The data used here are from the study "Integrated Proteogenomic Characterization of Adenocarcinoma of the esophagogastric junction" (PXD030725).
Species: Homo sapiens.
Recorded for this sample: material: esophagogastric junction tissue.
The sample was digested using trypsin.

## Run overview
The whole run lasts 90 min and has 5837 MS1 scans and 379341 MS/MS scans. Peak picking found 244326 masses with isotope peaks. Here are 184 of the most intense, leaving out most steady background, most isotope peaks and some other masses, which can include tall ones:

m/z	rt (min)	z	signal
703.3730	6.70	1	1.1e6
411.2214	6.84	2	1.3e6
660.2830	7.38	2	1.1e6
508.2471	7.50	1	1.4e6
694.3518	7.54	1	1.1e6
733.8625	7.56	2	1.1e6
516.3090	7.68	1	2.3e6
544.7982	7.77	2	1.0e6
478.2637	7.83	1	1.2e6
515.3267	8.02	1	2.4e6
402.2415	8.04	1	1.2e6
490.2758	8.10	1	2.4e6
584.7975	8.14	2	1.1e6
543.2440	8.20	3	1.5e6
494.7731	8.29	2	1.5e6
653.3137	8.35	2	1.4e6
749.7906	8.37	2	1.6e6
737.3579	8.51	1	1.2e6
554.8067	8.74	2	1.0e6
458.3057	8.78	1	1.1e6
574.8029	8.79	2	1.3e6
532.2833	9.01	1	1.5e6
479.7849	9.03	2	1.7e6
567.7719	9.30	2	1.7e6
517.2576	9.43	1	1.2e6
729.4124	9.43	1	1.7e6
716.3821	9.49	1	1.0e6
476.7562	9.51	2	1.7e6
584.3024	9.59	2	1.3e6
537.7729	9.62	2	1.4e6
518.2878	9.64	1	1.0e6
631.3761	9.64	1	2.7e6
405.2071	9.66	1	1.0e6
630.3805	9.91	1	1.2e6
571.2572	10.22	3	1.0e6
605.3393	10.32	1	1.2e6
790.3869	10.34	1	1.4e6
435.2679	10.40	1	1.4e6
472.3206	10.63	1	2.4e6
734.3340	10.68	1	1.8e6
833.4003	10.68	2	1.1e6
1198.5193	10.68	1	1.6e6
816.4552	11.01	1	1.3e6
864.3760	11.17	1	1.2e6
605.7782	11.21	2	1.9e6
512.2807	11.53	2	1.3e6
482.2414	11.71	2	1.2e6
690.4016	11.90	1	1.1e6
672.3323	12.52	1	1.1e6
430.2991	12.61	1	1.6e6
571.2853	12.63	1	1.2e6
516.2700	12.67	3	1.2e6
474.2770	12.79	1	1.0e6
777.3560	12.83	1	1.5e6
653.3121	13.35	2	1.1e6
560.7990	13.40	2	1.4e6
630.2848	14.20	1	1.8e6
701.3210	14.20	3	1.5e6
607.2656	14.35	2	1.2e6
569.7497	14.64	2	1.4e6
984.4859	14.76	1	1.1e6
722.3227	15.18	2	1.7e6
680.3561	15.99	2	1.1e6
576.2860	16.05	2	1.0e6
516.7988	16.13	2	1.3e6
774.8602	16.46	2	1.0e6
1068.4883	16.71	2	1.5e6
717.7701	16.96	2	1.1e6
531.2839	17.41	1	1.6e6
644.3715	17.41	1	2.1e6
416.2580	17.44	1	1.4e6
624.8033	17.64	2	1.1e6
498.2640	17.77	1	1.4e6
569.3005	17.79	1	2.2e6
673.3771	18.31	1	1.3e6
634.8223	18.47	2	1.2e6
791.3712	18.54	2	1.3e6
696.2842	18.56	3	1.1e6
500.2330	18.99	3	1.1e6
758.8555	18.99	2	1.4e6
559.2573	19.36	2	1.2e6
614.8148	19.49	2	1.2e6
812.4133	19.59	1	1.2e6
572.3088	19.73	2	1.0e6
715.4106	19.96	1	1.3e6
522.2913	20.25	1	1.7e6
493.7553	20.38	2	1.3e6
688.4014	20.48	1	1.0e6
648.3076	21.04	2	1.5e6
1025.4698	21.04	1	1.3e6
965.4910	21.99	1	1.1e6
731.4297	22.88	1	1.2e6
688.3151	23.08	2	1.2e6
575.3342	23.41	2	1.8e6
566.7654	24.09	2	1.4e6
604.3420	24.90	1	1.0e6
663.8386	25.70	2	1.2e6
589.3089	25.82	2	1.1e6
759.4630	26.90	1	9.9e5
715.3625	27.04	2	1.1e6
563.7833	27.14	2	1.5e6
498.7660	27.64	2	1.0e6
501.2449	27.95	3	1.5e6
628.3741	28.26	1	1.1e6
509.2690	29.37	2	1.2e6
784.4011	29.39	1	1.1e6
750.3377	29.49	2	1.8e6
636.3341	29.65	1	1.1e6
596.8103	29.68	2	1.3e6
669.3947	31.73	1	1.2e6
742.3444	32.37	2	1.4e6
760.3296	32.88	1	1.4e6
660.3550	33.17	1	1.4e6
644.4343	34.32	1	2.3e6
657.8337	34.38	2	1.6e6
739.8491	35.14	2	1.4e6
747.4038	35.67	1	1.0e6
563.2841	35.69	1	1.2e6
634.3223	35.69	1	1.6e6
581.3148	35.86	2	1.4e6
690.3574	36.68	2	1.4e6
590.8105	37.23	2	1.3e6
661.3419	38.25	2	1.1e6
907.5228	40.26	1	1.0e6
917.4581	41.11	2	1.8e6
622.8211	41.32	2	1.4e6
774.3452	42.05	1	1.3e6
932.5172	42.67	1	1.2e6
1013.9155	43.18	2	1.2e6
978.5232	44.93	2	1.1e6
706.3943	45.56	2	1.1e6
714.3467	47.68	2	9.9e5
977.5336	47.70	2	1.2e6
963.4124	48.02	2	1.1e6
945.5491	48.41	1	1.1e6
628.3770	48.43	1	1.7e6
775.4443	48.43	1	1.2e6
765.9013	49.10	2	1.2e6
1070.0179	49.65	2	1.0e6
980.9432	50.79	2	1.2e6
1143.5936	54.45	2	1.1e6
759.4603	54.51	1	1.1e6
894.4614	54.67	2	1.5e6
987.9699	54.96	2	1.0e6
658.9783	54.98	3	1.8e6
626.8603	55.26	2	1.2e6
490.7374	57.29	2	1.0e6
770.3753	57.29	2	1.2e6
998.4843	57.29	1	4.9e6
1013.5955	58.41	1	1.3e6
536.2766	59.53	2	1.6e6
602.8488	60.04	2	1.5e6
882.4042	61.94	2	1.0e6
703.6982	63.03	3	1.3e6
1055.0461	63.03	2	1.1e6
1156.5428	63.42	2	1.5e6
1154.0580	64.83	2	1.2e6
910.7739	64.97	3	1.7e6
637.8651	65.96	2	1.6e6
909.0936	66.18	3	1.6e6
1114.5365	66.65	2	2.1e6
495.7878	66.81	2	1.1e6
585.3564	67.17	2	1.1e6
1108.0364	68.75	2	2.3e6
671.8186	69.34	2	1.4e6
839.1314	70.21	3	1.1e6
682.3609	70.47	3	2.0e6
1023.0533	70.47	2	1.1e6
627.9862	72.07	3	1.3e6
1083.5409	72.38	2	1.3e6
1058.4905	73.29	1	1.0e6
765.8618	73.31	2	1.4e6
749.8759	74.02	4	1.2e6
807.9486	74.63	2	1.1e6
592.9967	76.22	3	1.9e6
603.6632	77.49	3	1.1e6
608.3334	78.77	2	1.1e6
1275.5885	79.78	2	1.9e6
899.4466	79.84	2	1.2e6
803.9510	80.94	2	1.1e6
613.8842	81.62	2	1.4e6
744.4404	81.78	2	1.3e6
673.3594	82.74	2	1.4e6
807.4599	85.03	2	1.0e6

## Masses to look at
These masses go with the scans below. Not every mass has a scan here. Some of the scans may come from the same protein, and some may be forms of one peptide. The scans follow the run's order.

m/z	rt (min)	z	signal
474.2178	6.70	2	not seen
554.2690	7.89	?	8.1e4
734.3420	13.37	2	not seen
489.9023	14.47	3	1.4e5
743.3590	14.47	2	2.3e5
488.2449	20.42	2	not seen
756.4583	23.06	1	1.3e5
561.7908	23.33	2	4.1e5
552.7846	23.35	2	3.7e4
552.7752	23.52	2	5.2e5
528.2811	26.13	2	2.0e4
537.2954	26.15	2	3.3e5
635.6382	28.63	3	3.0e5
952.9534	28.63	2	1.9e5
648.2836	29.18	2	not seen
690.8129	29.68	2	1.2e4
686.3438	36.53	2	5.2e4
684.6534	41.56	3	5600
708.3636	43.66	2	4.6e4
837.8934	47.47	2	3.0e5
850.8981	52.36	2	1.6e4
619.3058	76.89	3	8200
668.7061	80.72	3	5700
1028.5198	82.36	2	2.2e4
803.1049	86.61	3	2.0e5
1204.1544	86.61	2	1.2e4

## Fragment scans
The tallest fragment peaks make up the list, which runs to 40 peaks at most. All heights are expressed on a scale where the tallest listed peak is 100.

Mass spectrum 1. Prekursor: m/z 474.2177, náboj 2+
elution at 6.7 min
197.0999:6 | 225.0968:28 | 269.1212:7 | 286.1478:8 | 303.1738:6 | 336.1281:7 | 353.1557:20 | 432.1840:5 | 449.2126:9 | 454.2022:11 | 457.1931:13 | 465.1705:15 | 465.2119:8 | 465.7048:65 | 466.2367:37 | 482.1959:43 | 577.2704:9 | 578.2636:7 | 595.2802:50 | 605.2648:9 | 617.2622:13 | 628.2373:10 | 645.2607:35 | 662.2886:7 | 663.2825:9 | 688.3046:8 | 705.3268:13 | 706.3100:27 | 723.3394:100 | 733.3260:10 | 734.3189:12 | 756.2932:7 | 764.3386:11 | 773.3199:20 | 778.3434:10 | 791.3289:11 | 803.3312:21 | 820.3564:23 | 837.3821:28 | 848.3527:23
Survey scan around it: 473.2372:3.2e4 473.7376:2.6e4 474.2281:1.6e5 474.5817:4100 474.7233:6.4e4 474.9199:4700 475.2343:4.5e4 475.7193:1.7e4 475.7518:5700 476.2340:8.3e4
Fragment matches: -
Peptide call: unidentified

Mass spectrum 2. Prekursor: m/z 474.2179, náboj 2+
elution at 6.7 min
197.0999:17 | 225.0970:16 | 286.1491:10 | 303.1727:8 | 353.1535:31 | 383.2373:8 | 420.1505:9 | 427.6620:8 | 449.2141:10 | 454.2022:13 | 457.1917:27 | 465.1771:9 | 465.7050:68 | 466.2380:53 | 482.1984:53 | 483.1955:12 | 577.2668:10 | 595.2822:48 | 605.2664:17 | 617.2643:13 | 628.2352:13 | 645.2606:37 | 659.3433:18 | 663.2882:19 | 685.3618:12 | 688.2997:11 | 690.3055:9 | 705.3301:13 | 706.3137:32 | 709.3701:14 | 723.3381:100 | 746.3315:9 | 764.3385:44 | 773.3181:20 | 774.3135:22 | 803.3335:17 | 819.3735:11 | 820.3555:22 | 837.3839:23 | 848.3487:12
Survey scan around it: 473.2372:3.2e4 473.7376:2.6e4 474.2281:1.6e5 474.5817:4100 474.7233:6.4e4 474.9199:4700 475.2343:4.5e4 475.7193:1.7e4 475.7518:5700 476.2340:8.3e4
Fragment matches: -
Peptide call: no peptide assigned

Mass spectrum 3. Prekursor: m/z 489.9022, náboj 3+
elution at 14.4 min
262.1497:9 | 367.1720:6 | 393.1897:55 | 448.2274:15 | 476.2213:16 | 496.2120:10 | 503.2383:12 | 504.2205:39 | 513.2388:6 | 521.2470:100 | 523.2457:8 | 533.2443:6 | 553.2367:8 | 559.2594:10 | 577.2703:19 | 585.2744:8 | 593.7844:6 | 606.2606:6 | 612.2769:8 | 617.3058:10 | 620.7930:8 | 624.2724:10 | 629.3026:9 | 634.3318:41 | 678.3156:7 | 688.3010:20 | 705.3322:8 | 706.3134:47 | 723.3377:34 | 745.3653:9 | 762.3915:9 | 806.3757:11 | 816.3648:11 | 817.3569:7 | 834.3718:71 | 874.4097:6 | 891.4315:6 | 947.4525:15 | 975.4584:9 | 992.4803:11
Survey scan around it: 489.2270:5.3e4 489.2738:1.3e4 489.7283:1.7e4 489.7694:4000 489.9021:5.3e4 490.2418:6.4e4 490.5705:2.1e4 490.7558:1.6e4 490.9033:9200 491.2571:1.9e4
Fragment matches:
262.1497	y2
393.1897	y3
521.2470	y4
634.3318	y5
762.3915	y6
891.4315	y7
992.4803	y8
593.7844	y10^2+
629.3026	y11^2+
476.2213	b5
577.2703	b6
706.3134	b7
834.3718	b8
947.4525	b9
503.2383	y4-H2O
504.2205	y4-NH3
617.3058	y5-NH3
745.3653	y6-NH3
874.4097	y7-NH3
975.4584	y8-NH3
585.2744	y10-NH3^2+
620.7930	y11-NH3^2+
559.2594	b6-H2O
688.3010	b7-H2O
816.3648	b8-H2O
448.2274	a5
678.3156	a7
806.3757	a8
367.1720	AGHT internal
496.2120	HTEQ internal
Peptide call: (pyro)-EVAGHTEQLQMSR 0.75
Protein: Keratin, type I cytoskeletal 19 (KRT19, P08727) (or a close relative), if the peptide is right

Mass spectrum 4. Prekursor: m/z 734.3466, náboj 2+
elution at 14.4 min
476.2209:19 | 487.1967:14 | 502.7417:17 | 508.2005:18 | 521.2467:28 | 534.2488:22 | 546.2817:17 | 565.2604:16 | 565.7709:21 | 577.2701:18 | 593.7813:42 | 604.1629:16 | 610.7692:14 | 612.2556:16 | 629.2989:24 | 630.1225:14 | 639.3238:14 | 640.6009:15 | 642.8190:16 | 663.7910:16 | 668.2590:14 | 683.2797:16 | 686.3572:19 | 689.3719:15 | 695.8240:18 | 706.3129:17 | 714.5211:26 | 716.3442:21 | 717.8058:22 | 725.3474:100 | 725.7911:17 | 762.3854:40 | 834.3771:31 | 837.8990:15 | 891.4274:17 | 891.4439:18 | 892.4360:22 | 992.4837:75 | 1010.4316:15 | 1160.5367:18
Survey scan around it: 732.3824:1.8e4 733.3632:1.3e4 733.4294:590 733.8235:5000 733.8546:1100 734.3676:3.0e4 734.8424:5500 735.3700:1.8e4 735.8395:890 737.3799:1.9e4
Fragment matches:
521.2467	y4
762.3854	y6
891.4274	y7
992.4837	y8
593.7813	y10^2+
629.2989	y11^2+
476.2209	b5
577.2701	b6
706.3129	b7
834.3771	b8
725.3474	precursor-H2O^2+
Peptide call: (pyro)-EVAGHTEQLQMSR 0.70
Protein: Keratin, type I cytoskeletal 19 (KRT19, P08727) (or a close relative), if the peptide is right

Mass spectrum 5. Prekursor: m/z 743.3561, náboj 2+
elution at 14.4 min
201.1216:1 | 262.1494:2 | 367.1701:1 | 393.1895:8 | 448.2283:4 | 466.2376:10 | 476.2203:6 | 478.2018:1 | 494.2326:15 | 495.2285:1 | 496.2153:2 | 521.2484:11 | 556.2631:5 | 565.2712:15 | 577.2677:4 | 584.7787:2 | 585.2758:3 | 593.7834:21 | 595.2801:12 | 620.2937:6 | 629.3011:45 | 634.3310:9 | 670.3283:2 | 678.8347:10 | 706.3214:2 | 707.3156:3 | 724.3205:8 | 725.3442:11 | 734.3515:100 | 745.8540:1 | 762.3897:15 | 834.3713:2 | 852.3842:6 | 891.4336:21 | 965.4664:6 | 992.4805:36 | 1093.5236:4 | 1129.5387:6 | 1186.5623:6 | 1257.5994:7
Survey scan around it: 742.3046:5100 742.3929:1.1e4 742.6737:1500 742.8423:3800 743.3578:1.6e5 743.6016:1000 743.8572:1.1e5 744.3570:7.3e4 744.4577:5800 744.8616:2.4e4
Fragment matches:
262.1494	y2
393.1895	y3
521.2484	y4
634.3310	y5
762.3897	y6
891.4336	y7
992.4805	y8
1129.5387	y9
565.2712	y9^2+
1186.5623	y10
593.7834	y10^2+
1257.5994	y11
629.3011	y11^2+
678.8347	y12^2+
494.2326	b5
595.2801	b6
724.3205	b7
852.3842	b8
965.4664	b9
1093.5236	b10
556.2631	y9-H2O^2+
584.7787	y10-H2O^2+
585.2758	y10-NH3^2+
620.2937	y11-H2O^2+
670.3283	y12-NH3^2+
476.2203	b5-H2O
577.2677	b6-H2O
834.3713	b8-H2O
201.1216	a2
466.2376	a5
734.3515	precursor-H2O^2+
367.1701	AGHT internal
496.2153	HTEQ internal
Peptide call: EVAGHTEQLQMSR 0.99
Protein: Keratin, type I cytoskeletal 19 (KRT19, P08727) (or a close relative)

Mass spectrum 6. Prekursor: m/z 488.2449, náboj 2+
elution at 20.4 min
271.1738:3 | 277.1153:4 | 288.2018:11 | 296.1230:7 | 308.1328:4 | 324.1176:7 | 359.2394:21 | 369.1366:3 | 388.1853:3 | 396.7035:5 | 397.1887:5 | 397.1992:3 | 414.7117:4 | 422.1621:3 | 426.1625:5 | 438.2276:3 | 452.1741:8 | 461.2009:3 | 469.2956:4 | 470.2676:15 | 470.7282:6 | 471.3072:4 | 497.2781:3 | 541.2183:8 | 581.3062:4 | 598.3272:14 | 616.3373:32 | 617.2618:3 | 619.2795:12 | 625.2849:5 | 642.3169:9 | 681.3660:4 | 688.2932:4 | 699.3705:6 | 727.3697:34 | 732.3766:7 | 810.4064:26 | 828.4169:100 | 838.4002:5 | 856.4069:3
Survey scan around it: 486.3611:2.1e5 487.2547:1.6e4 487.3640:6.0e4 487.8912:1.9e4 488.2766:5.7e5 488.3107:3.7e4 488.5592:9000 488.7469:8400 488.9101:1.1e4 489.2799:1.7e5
Fragment matches:
288.2018	y2
359.2394	y3
616.3373	y5
699.3705	y6
828.4169	y7
414.7117	y7^2+
277.1153	b2
617.2618	b5
688.2932	b6
271.1738	y2-NH3
470.2676	y4-NH3
598.3272	y5-H2O
681.3660	y6-H2O
810.4064	y7-H2O
Peptide call: FET(-h2o)EQALR 0.70; or FETE(-h2o)QALR 0.20
The doubt is over which residue is modified.
Protein: Keratin, type I cytoskeletal 19 (KRT19, P08727) (or a close relative)

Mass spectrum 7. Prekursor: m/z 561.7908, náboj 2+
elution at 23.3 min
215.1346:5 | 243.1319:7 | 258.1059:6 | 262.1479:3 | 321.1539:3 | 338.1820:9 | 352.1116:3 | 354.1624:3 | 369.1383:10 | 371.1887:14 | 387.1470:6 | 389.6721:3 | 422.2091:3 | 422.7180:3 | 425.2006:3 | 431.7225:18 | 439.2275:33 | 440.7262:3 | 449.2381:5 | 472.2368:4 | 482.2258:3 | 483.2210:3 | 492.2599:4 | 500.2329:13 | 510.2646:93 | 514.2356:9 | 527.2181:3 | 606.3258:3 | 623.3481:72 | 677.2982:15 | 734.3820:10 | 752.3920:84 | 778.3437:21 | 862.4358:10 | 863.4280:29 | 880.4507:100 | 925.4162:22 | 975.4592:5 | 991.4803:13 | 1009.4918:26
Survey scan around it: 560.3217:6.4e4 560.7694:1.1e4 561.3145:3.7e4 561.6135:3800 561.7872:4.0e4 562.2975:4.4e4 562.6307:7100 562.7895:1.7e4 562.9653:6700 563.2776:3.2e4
Fragment matches:
338.1820	y2
439.2275	y3
510.2646	y4
623.3481	y5
752.3920	y6
880.4507	y7
440.7262	y7^2+
1009.4918	y8
243.1319	b2
371.1887	b3
500.2329	b4
321.1539	y2-NH3
422.2091	y3-NH3
492.2599	y4-H2O
606.3258	y5-NH3
734.3820	y6-H2O
862.4358	y7-H2O
863.4280	y7-NH3
431.7225	y7-H2O^2+
991.4803	y8-H2O
354.1624	b3-NH3
482.2258	b4-H2O
472.2368	a4
258.1059	EQ internal
369.1383	EQE-H2O internal
387.1470	EQE internal
449.2381	IATY internal
Peptide call: LEQEIATYR 0.99
Protein: Keratin, type I cytoskeletal 19 (KRT19, P08727) (or a close relative)

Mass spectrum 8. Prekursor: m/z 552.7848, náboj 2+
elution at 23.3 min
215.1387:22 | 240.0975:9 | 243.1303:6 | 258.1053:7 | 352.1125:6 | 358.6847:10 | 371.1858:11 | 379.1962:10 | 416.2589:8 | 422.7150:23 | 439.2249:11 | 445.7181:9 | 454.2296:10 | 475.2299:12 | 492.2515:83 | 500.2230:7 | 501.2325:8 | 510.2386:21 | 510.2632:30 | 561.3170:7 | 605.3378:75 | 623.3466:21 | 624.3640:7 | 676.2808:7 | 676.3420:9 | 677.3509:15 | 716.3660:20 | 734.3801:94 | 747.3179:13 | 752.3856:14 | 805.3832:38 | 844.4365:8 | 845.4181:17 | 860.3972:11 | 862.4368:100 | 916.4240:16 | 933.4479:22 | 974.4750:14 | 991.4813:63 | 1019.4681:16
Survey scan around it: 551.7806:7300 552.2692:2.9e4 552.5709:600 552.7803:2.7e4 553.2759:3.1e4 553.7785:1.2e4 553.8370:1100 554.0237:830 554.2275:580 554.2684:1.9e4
Against scan 7, this peptide measures about 18.01 Da lighter. The peaks in common include that scan's b2, b3 and b4. Moved by the same mass: scan 7's y4 to 492.2515, y5 to 605.3378, y6 to 734.3801, y7 to 862.4368, y8 to 991.4813.
Fragment matches:
492.2515	y4
605.3378	y5
734.3801	y6
862.4368	y7
991.4813	y8
243.1303	b2
371.1858	b3
500.2230	b4
475.2299	y4-NH3
716.3660	y6-H2O
358.6847	y6-H2O^2+
844.4365	y7-H2O
845.4181	y7-NH3
422.7150	y7-H2O^2+
215.1387	a2
240.0975	EQ-H2O internal
258.1053	EQ internal
Peptide call: LEQEIAT(-h2o)YR 0.55; or LEQE(-h2o)IATYR 0.25
The doubt is over which residue is modified.
Protein: Keratin, type I cytoskeletal 19 (KRT19, P08727) (or a close relative), if the peptide is right

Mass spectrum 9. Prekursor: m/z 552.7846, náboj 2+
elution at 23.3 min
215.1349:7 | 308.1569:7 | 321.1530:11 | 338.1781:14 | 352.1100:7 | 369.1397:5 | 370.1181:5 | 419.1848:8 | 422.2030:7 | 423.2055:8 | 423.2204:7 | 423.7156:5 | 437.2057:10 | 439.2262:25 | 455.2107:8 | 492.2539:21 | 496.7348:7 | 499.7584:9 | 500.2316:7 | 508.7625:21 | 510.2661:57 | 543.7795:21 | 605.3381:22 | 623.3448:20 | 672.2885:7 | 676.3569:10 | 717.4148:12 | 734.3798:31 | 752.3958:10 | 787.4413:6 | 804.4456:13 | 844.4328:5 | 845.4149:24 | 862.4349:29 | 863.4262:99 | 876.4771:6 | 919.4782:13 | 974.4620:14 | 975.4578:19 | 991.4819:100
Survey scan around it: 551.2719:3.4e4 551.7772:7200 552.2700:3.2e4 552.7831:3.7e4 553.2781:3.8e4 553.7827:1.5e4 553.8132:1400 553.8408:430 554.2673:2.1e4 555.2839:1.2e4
Fragment matches: -
Peptide call: unassigned

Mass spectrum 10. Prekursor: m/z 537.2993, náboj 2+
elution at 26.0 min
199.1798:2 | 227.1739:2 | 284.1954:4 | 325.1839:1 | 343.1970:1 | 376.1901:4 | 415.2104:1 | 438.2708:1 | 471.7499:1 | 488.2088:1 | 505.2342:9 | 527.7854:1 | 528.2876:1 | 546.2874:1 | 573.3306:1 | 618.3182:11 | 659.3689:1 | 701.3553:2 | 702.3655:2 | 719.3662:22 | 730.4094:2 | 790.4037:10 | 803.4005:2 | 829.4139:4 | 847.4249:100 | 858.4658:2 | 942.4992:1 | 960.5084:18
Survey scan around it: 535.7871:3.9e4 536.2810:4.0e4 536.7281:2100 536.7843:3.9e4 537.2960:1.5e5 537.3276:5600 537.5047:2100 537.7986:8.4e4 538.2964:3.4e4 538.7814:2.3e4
Fragment matches:
376.1901	y3
505.2342	y4
618.3182	y5
719.3662	y6
790.4037	y7
847.4249	y8
960.5084	y9
227.1739	b2
284.1954	b3
488.2088	y4-NH3
701.3553	y6-H2O
829.4139	y8-H2O
415.2104	y8-H2O^2+
942.4992	y9-H2O
471.7499	y9-H2O^2+
438.2708	b5-H2O
199.1798	a2
343.1970	LGAT internal
Peptide call: ILGATIENSR 0.99
Protein: Keratin, type I cytoskeletal 19 (KRT19, P08727) (or a close relative)

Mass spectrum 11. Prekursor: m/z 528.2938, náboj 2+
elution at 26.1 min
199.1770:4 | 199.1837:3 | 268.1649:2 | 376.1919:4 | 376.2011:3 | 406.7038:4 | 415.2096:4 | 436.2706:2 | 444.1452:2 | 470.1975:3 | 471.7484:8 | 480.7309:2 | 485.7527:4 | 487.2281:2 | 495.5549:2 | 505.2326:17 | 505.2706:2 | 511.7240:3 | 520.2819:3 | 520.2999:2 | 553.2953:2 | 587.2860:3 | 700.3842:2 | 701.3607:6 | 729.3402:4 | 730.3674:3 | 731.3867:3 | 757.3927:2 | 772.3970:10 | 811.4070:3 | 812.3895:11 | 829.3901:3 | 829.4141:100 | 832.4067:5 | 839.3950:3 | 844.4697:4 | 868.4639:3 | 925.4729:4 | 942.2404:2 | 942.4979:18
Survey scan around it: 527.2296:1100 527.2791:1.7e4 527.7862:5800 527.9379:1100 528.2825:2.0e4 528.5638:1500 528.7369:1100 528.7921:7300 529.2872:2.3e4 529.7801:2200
Compared with scan 10, this peptide measures about 18.01 Da lighter. Shared peaks include that scan's y3 and y4. Shifted by that mass: scan 10's y6 to 701.3607, y7 to 772.3970, y8 to 829.4141, y9 to 942.4979.
Fragment matches:
376.1919	y3
505.2326	y4
701.3607	y6
772.3970	y7
829.4141	y8
415.2096	y8^2+
942.4979	y9
471.7484	y9^2+
487.2281	y4-H2O
811.4070	y8-H2O
812.3895	y8-NH3
406.7038	y8-NH3^2+
925.4729	y9-NH3
199.1837	a2
268.1649	AT(-h2o)I internal
Peptide call: ILGAT(-h2o)IENSR 0.75; or ILGATIE(-h2o)NSR 0.10
The doubt is over which residue is modified.
Protein: Keratin, type I cytoskeletal 19 (KRT19, P08727) (or a close relative)

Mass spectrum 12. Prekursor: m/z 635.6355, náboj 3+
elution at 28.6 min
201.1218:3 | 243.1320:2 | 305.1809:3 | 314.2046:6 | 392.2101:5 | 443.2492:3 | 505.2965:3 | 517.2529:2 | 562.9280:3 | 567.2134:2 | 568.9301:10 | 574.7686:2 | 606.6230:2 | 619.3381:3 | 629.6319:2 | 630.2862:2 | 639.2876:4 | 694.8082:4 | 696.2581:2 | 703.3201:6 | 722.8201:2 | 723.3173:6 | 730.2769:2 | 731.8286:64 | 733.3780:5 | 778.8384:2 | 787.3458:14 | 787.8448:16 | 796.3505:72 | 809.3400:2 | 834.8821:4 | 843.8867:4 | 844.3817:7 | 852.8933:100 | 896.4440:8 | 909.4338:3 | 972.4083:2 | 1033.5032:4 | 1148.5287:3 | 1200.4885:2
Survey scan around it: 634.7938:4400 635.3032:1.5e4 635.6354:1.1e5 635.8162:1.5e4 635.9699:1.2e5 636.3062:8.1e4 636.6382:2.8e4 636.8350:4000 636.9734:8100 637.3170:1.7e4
Fragment matches:
305.1809	y3
392.2101	y4
505.2965	y5
619.3381	y6
733.3780	y7
896.4440	y8
1033.5032	y9
517.2529	y9^2+
1148.5287	y10
574.7686	y10^2+
639.2876	y11^2+
703.3201	y12^2+
731.8286	y13^2+
796.3505	y14^2+
852.8933	y15^2+
568.9301	y15^3+
909.4338	y16^2+
606.6230	y16^3+
201.1218	b2
314.2046	b3
443.2492	b4
630.2862	y11-H2O^2+
694.8082	y12-NH3^2+
722.8201	y13-H2O^2+
723.3173	y13-NH3^2+
787.3458	y14-H2O^2+
843.8867	y15-H2O^2+
844.3817	y15-NH3^2+
629.6319	precursor-H2O^3+
243.1320	LE internal
787.8448	y14-H2O^2+ isotope
Peptide call: SLLEGQEDHYNNLSASK 0.99
Protein: Keratin, type I cytoskeletal 19 (KRT19, P08727) (or a close relative)

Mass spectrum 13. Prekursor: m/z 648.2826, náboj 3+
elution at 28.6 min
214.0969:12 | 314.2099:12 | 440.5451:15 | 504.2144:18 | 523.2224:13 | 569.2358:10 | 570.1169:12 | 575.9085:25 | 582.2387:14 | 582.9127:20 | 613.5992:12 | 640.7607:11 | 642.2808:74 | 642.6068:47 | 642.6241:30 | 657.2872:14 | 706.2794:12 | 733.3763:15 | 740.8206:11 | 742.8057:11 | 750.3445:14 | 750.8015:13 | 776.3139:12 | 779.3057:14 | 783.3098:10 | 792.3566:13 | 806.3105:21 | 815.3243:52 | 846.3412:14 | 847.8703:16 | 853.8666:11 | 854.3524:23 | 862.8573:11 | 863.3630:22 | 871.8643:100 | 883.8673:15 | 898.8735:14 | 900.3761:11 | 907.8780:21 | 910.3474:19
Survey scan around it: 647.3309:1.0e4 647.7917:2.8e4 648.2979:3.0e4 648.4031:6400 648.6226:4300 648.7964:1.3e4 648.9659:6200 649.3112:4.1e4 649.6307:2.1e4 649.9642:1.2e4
Fragment matches:
733.3763	y7
750.8015	y13^2+
815.3243	y14^2+
871.8643	y15^2+
314.2099	b3
910.3474	b8
776.3139	b13^2+
898.8735	b16^2+
806.3105	y14-H2O^2+
862.8573	y15-H2O^2+
863.3630	y15-NH3^2+
846.3412	b15-H2O^2+
642.2808	precursor-H2O^3+
642.6068	precursor-NH3^3+
Peptide call: SLLEGQEDHYNNLSASK with a calcium ion in place of two protons (+37.947 Da); the site is not settled 0.40
Protein: Keratin, type I cytoskeletal 19 (KRT19, P08727) (or a close relative), if the peptide is right

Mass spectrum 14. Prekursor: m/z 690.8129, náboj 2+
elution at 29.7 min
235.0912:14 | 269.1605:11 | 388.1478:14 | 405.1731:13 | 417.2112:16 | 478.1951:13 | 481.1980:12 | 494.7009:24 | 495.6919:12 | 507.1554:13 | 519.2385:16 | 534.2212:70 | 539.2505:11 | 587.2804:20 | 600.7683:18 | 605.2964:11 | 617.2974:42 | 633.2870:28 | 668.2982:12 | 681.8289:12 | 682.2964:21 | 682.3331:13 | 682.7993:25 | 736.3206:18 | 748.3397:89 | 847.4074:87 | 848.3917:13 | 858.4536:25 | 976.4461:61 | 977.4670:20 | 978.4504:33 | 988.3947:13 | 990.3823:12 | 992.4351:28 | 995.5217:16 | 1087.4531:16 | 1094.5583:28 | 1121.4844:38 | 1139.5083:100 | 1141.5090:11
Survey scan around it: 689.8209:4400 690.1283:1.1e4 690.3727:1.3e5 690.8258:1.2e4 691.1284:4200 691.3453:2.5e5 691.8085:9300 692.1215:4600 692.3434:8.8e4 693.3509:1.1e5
Fragment matches:
617.2974	y5
748.3397	y6
847.4074	y7
976.4461	y8
1139.5083	y9
405.1731	b3
534.2212	b4
633.2870	b5
1121.4844	y9-H2O
388.1478	b3-NH3
682.2964	precursor-NH3^2+
682.7993	precursor-NH3^2+ isotope
Peptide call: (+26)-SQYEVMAEQNR 0.85
Protein: Keratin, type I cytoskeletal 19 (KRT19, P08727) (or a close relative)

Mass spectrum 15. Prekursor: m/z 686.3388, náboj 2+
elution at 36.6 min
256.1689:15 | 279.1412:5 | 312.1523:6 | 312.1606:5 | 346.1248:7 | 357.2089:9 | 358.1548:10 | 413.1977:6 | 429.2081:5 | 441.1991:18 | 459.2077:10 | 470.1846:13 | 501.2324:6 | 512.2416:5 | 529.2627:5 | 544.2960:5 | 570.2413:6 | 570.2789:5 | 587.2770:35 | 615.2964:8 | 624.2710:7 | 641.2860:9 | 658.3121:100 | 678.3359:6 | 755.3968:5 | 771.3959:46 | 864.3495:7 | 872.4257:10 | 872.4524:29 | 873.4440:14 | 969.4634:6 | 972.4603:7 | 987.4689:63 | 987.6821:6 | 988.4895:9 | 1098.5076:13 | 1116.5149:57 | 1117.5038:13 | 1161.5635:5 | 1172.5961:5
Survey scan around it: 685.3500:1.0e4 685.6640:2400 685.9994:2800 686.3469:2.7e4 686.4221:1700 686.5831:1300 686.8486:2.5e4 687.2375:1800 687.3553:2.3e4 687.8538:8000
Fragment matches:
587.2770	y5
658.3121	y6
771.3959	y7
872.4524	y8
987.4689	y9
1116.5149	y10
615.2964	y11^2+
256.1689	b3
641.2860	y6-NH3
969.4634	y9-H2O
1098.5076	y10-H2O
346.1248	EDT internal
459.2077	LEDT internal
Peptide call: AALEDTLAET(-h2o)EAR 0.50; or AALEDTLAETE(-h2o)AR 0.20; or AALEDTLAE(-h2o)TEAR 0.15
The doubt is over which residue is modified.
Protein: Keratin, type I cytoskeletal 19 (KRT19, P08727) (or a close relative)

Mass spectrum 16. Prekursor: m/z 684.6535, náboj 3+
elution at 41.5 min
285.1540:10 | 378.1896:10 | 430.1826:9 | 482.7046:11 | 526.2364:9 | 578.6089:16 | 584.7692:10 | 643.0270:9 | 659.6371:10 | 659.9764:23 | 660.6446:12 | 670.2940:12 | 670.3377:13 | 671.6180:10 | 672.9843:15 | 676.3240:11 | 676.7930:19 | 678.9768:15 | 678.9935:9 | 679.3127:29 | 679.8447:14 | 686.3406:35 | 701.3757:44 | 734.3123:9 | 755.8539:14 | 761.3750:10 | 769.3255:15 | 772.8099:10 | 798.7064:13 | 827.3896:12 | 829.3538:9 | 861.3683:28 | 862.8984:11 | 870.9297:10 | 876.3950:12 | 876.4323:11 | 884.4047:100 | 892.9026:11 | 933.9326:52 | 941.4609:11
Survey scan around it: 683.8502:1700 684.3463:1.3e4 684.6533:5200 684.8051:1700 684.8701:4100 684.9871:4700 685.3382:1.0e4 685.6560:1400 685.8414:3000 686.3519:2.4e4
Fragment matches:
701.3757	y7
670.2940	y13^2+
827.3896	y16^2+
884.4047	y18^2+
933.9326	y19^2+
285.1540	b3
941.4609	b10
678.9768	precursor-NH3^3+
679.3127	precursor-NH3^3+ isotope
Peptide call: GQVGGQVSVEVDSAPGTDLAK and a calcium ion in place of two protons (+37.947 Da), position not fixed by the fragments 0.40
Protein: Keratin, type I cytoskeletal 19 (KRT19, P08727) (or a close relative), if the peptide is right

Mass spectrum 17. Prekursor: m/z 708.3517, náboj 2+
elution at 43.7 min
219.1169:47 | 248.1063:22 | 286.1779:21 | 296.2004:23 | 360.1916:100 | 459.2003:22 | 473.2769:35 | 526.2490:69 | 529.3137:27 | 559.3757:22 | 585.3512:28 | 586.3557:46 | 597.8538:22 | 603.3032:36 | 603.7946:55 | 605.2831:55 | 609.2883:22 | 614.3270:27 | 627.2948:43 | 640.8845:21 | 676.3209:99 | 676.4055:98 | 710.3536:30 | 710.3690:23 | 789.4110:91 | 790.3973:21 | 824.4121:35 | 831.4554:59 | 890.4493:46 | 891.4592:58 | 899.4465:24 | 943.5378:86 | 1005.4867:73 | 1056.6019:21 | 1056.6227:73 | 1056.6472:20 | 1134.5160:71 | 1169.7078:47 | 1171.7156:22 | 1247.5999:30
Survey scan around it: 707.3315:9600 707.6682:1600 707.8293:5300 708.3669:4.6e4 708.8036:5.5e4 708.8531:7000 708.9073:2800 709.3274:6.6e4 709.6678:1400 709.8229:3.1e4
Fragment matches:
605.2831	y5
676.3209	y6
789.4110	y7
890.4493	y8
1005.4867	y9
1134.5160	y10
1247.5999	y11
526.2490	b5
627.2948	b6
609.2883	b6-H2O
Peptide call: (+26)-AALEDTLAETEAR 0.90
Protein: Keratin, type I cytoskeletal 19 (KRT19, P08727) (or a close relative)

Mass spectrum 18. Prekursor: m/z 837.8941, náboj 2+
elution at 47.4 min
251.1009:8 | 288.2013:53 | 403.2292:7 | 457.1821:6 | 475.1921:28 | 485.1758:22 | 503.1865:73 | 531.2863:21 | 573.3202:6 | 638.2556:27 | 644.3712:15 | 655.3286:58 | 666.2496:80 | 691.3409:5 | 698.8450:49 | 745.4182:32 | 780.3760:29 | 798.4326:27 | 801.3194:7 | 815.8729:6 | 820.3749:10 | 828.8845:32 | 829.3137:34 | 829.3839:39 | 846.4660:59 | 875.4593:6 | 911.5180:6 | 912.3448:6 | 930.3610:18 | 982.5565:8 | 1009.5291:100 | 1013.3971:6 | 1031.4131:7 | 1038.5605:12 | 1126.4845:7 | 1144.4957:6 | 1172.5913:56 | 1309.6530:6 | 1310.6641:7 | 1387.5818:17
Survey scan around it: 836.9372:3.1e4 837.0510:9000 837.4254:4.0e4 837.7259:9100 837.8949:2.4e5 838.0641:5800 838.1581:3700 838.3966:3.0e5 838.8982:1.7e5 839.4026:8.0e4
Fragment matches:
288.2013	y2
403.2292	y3
531.2863	y4
644.3712	y5
745.4182	y6
846.4660	y7
1009.5291	y8
1172.5913	y9
1309.6530	y10
655.3286	y10^2+
698.8450	y11^2+
780.3760	y12^2+
503.1865	b4
666.2496	b5
829.3137	b6
930.3610	b7
1031.4131	b8
1144.4957	b9
1387.5818	b11
485.1758	b4-H2O
912.3448	b7-H2O
1013.3971	b8-H2O
1126.4845	b9-H2O
251.1009	a2
475.1921	a4
638.2556	a5
801.3194	a6
828.8845	precursor-H2O^2+
829.3839	precursor-NH3^2+
1310.6641	y10 isotope
Peptide call: DYSHYYTTIQDLR 0.99
Protein: Keratin, type I cytoskeletal 19 (KRT19, P08727) (or a close relative)

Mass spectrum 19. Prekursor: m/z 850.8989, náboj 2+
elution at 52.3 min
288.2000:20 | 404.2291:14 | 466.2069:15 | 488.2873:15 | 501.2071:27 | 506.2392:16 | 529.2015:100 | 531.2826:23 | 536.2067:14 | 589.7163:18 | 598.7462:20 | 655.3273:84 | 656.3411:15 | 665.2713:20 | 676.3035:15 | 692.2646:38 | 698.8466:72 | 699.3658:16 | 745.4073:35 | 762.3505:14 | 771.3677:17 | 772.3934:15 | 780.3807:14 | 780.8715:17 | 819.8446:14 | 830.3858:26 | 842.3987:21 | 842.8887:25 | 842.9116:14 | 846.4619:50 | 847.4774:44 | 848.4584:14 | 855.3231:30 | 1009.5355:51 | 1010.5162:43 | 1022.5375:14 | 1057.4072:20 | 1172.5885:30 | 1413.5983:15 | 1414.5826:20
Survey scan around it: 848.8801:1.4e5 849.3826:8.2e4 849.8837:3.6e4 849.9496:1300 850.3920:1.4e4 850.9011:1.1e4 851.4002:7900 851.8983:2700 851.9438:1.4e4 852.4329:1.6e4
Relative to scan 18, this peptide measures about 26.01 Da heavier. Recurring here: scan 18's y4, y6, y7, y8, y9, y10^2+, y11^2+ and y12^2+. Shifted by that mass: scan 18's b4 to 529.2015, b5 to 692.2646, b6 to 855.3231, b8 to 1057.4072, b11 to 1413.5983.
Fragment matches:
288.2000	y2
531.2826	y4
745.4073	y6
846.4619	y7
1009.5355	y8
1172.5885	y9
655.3273	y10^2+
698.8466	y11^2+
780.3807	y12^2+
529.2015	b4
692.2646	b5
855.3231	b6
1057.4072	b8
1413.5983	b11
771.3677	y12-H2O^2+
501.2071	a4
842.3987	precursor-NH3^2+
Peptide call: (+26)-DYSHYYTTIQDLR 0.65
Protein: Keratin, type I cytoskeletal 19 (KRT19, P08727) (or a close relative), if the peptide is right

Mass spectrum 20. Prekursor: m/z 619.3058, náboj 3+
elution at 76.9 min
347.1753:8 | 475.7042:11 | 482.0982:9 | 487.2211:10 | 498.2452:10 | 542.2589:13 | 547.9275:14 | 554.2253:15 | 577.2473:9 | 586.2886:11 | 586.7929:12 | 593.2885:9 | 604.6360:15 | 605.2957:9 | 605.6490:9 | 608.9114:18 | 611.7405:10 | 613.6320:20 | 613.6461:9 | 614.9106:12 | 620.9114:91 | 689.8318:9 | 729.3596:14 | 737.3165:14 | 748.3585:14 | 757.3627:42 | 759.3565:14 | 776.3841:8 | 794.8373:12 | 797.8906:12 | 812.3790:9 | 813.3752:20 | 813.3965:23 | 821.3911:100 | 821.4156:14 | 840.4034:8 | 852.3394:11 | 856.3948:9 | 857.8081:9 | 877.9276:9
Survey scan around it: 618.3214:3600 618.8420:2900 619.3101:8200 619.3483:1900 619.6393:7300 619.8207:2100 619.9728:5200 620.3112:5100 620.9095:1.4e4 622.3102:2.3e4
Fragment matches: -
Peptide call: unidentified

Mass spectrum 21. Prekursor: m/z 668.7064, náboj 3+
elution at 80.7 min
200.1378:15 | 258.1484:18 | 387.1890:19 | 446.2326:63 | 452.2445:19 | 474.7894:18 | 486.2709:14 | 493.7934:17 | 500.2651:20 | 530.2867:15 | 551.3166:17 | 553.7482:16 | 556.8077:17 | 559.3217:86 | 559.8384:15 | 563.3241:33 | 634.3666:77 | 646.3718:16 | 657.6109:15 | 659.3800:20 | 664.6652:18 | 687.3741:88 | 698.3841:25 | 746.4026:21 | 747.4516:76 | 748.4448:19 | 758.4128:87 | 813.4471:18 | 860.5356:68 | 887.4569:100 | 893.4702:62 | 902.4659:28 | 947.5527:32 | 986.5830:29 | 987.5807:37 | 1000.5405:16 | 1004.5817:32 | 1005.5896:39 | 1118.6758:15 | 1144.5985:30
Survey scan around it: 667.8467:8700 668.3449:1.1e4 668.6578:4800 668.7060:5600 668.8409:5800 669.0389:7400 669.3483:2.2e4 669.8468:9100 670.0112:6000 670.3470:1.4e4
Fragment matches:
446.2326	y4
559.3217	y5
687.3741	y6
758.4128	y7
887.4569	y8
1000.5405	y9
1144.5985	y11
563.3241	b5
634.3666	b6
747.4516	b7
860.5356	b8
947.5527	b9
1004.5817	b10
659.3800	b13^2+
986.5830	b10-H2O
493.7934	b10-H2O^2+
387.1890	SGIE internal
1005.5896	b10 isotope
Peptide call: LAHIQALISGIEAQLGDVR 0.99
Protein: Keratin, type I cytoskeletal 19 (KRT19, P08727) (or a close relative)

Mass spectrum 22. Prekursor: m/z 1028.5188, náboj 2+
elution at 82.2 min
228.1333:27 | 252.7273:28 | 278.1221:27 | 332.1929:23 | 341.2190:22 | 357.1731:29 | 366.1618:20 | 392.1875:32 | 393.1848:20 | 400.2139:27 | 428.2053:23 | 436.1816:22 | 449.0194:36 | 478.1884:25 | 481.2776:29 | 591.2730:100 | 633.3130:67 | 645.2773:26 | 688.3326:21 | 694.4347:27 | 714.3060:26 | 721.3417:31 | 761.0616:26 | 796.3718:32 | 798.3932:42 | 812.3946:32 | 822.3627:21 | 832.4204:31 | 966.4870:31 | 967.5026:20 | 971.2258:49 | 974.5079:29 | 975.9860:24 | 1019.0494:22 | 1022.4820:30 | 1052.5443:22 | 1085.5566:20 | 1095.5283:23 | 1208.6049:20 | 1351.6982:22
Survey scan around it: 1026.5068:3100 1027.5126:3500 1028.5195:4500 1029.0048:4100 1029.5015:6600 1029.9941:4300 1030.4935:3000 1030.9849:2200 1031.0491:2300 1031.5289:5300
Fragment matches:
633.3130	y5
796.3718	y6
966.4870	y8
1095.5283	y9
1208.6049	y10
228.1333	b2
357.1731	b3
591.2730	b5
645.2773	b6-NH3
Peptide call: NIEYAASVLEAVYIDETR 0.90
Protein: Dual specificity calcium/calmodulin-dependent 3',5'-cyclic nucleotide phosphodiesterase 1A (PDE1A, P54750)

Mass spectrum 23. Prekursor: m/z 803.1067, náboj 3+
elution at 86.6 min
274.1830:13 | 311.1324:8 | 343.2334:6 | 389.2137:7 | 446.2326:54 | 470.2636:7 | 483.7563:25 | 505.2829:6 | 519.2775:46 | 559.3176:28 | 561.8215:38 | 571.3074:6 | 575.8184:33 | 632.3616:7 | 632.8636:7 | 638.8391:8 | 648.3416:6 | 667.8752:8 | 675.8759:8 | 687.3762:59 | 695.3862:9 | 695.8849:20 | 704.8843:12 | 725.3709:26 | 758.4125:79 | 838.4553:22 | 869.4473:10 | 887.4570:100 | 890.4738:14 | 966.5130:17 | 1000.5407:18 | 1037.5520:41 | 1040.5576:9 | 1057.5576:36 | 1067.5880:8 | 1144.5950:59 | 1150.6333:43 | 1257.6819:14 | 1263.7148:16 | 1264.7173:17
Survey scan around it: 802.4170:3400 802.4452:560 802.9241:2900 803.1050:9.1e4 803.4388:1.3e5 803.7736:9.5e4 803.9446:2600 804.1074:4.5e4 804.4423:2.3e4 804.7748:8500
Relative to scan 21, the neutral mass is about 403.20 Da heavier. The peaks in common include that scan's y4, y5, y6, y7, y8, y9 and y11. Shifted by that mass: scan 21's b5 to 966.5130 (b9 here), b6 to 1037.5520 (b10 here), b7 to 1150.6333 (b11 here), b8 to 1263.7148 (b12 here).
Fragment matches:
274.1830	y2
389.2137	y3
446.2326	y4
559.3176	y5
687.3762	y6
758.4125	y7
887.4570	y8
1000.5407	y9
1057.5576	y10
1144.5950	y11
1257.6819	y12
725.3709	b7
838.4553	b8
966.5130	b9
483.7563	b9^2+
1037.5520	b10
519.2775	b10^2+
1150.6333	b11
575.8184	b11^2+
1263.7148	b12
632.3616	b12^2+
675.8759	b13^2+
869.4473	y8-H2O
695.3862	b14-H2O^2+
632.8636	b12^2+ isotope
1264.7173	b12 isotope
Peptide call: FGAQLAHIQALISGIEAQLGDVR 0.99
Protein: Keratin, type I cytoskeletal 19 (KRT19, P08727) (or a close relative)

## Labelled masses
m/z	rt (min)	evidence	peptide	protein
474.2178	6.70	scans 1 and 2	unassigned	-
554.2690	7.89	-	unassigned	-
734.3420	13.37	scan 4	(pyro)-EVAGHTEQLQMSR (uncertain)	KRT19 (or a close relative), if the peptide is right
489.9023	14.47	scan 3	(pyro)-EVAGHTEQLQMSR (uncertain)	KRT19 (or a close relative), if the peptide is right
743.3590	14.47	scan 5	EVAGHTEQLQMSR	KRT19 (or a close relative)
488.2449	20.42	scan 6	FET(-h2o)EQALR (site uncertain)	KRT19 (or a close relative)
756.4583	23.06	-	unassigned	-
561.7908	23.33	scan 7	LEQEIATYR	KRT19 (or a close relative)
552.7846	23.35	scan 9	unassigned	-
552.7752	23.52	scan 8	LEQEIAT(-h2o)YR (uncertain)	KRT19 (or a close relative), if the peptide is right
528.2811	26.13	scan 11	ILGAT(-h2o)IENSR (site uncertain)	KRT19 (or a close relative)
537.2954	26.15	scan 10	ILGATIENSR	KRT19 (or a close relative)
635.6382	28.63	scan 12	SLLEGQEDHYNNLSASK	KRT19 (or a close relative)
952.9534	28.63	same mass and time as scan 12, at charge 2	SLLEGQEDHYNNLSASK	KRT19 (or a close relative)
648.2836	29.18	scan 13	SLLEGQEDHYNNLSASK with a calcium ion in place of two protons (+37.947 Da); the site is not settled (only a guess)	KRT19 (or a close relative), if the peptide is right
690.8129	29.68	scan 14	(+26)-SQYEVMAEQNR	KRT19 (or a close relative)
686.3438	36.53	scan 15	AALEDTLAET(-h2o)EAR (site uncertain)	KRT19 (or a close relative)
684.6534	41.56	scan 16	GQVGGQVSVEVDSAPGTDLAK with a calcium ion in place of two protons (+37.947 Da); the site is not settled (only a guess)	KRT19 (or a close relative), if the peptide is right
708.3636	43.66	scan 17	(+26)-AALEDTLAETEAR	KRT19 (or a close relative)
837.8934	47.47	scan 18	DYSHYYTTIQDLR	KRT19 (or a close relative)
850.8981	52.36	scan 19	(+26)-DYSHYYTTIQDLR (uncertain)	KRT19 (or a close relative), if the peptide is right
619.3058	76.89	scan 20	unassigned	-
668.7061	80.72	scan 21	LAHIQALISGIEAQLGDVR	KRT19 (or a close relative)
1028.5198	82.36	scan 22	NIEYAASVLEAVYIDETR	PDE1A
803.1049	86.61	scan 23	FGAQLAHIQALISGIEAQLGDVR	KRT19 (or a close relative)
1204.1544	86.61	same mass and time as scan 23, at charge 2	FGAQLAHIQALISGIEAQLGDVR	KRT19 (or a close relative)

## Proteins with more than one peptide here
- Scans 5, 6, 7, 10, 11, 12, 14, 15, 17, 18, 21 and 23: 10 peptides of Keratin, type I cytoskeletal 19 (KRT19, P08727). These scans cover residues 126-138, 141-150, 169-176, 254-264, 281-293, 318-353 and 373-398 of its 400 residues. 2 of the peptides could also come from a close relative. Scans 3, 4, 8, 13, 16 and 19 may belong here too.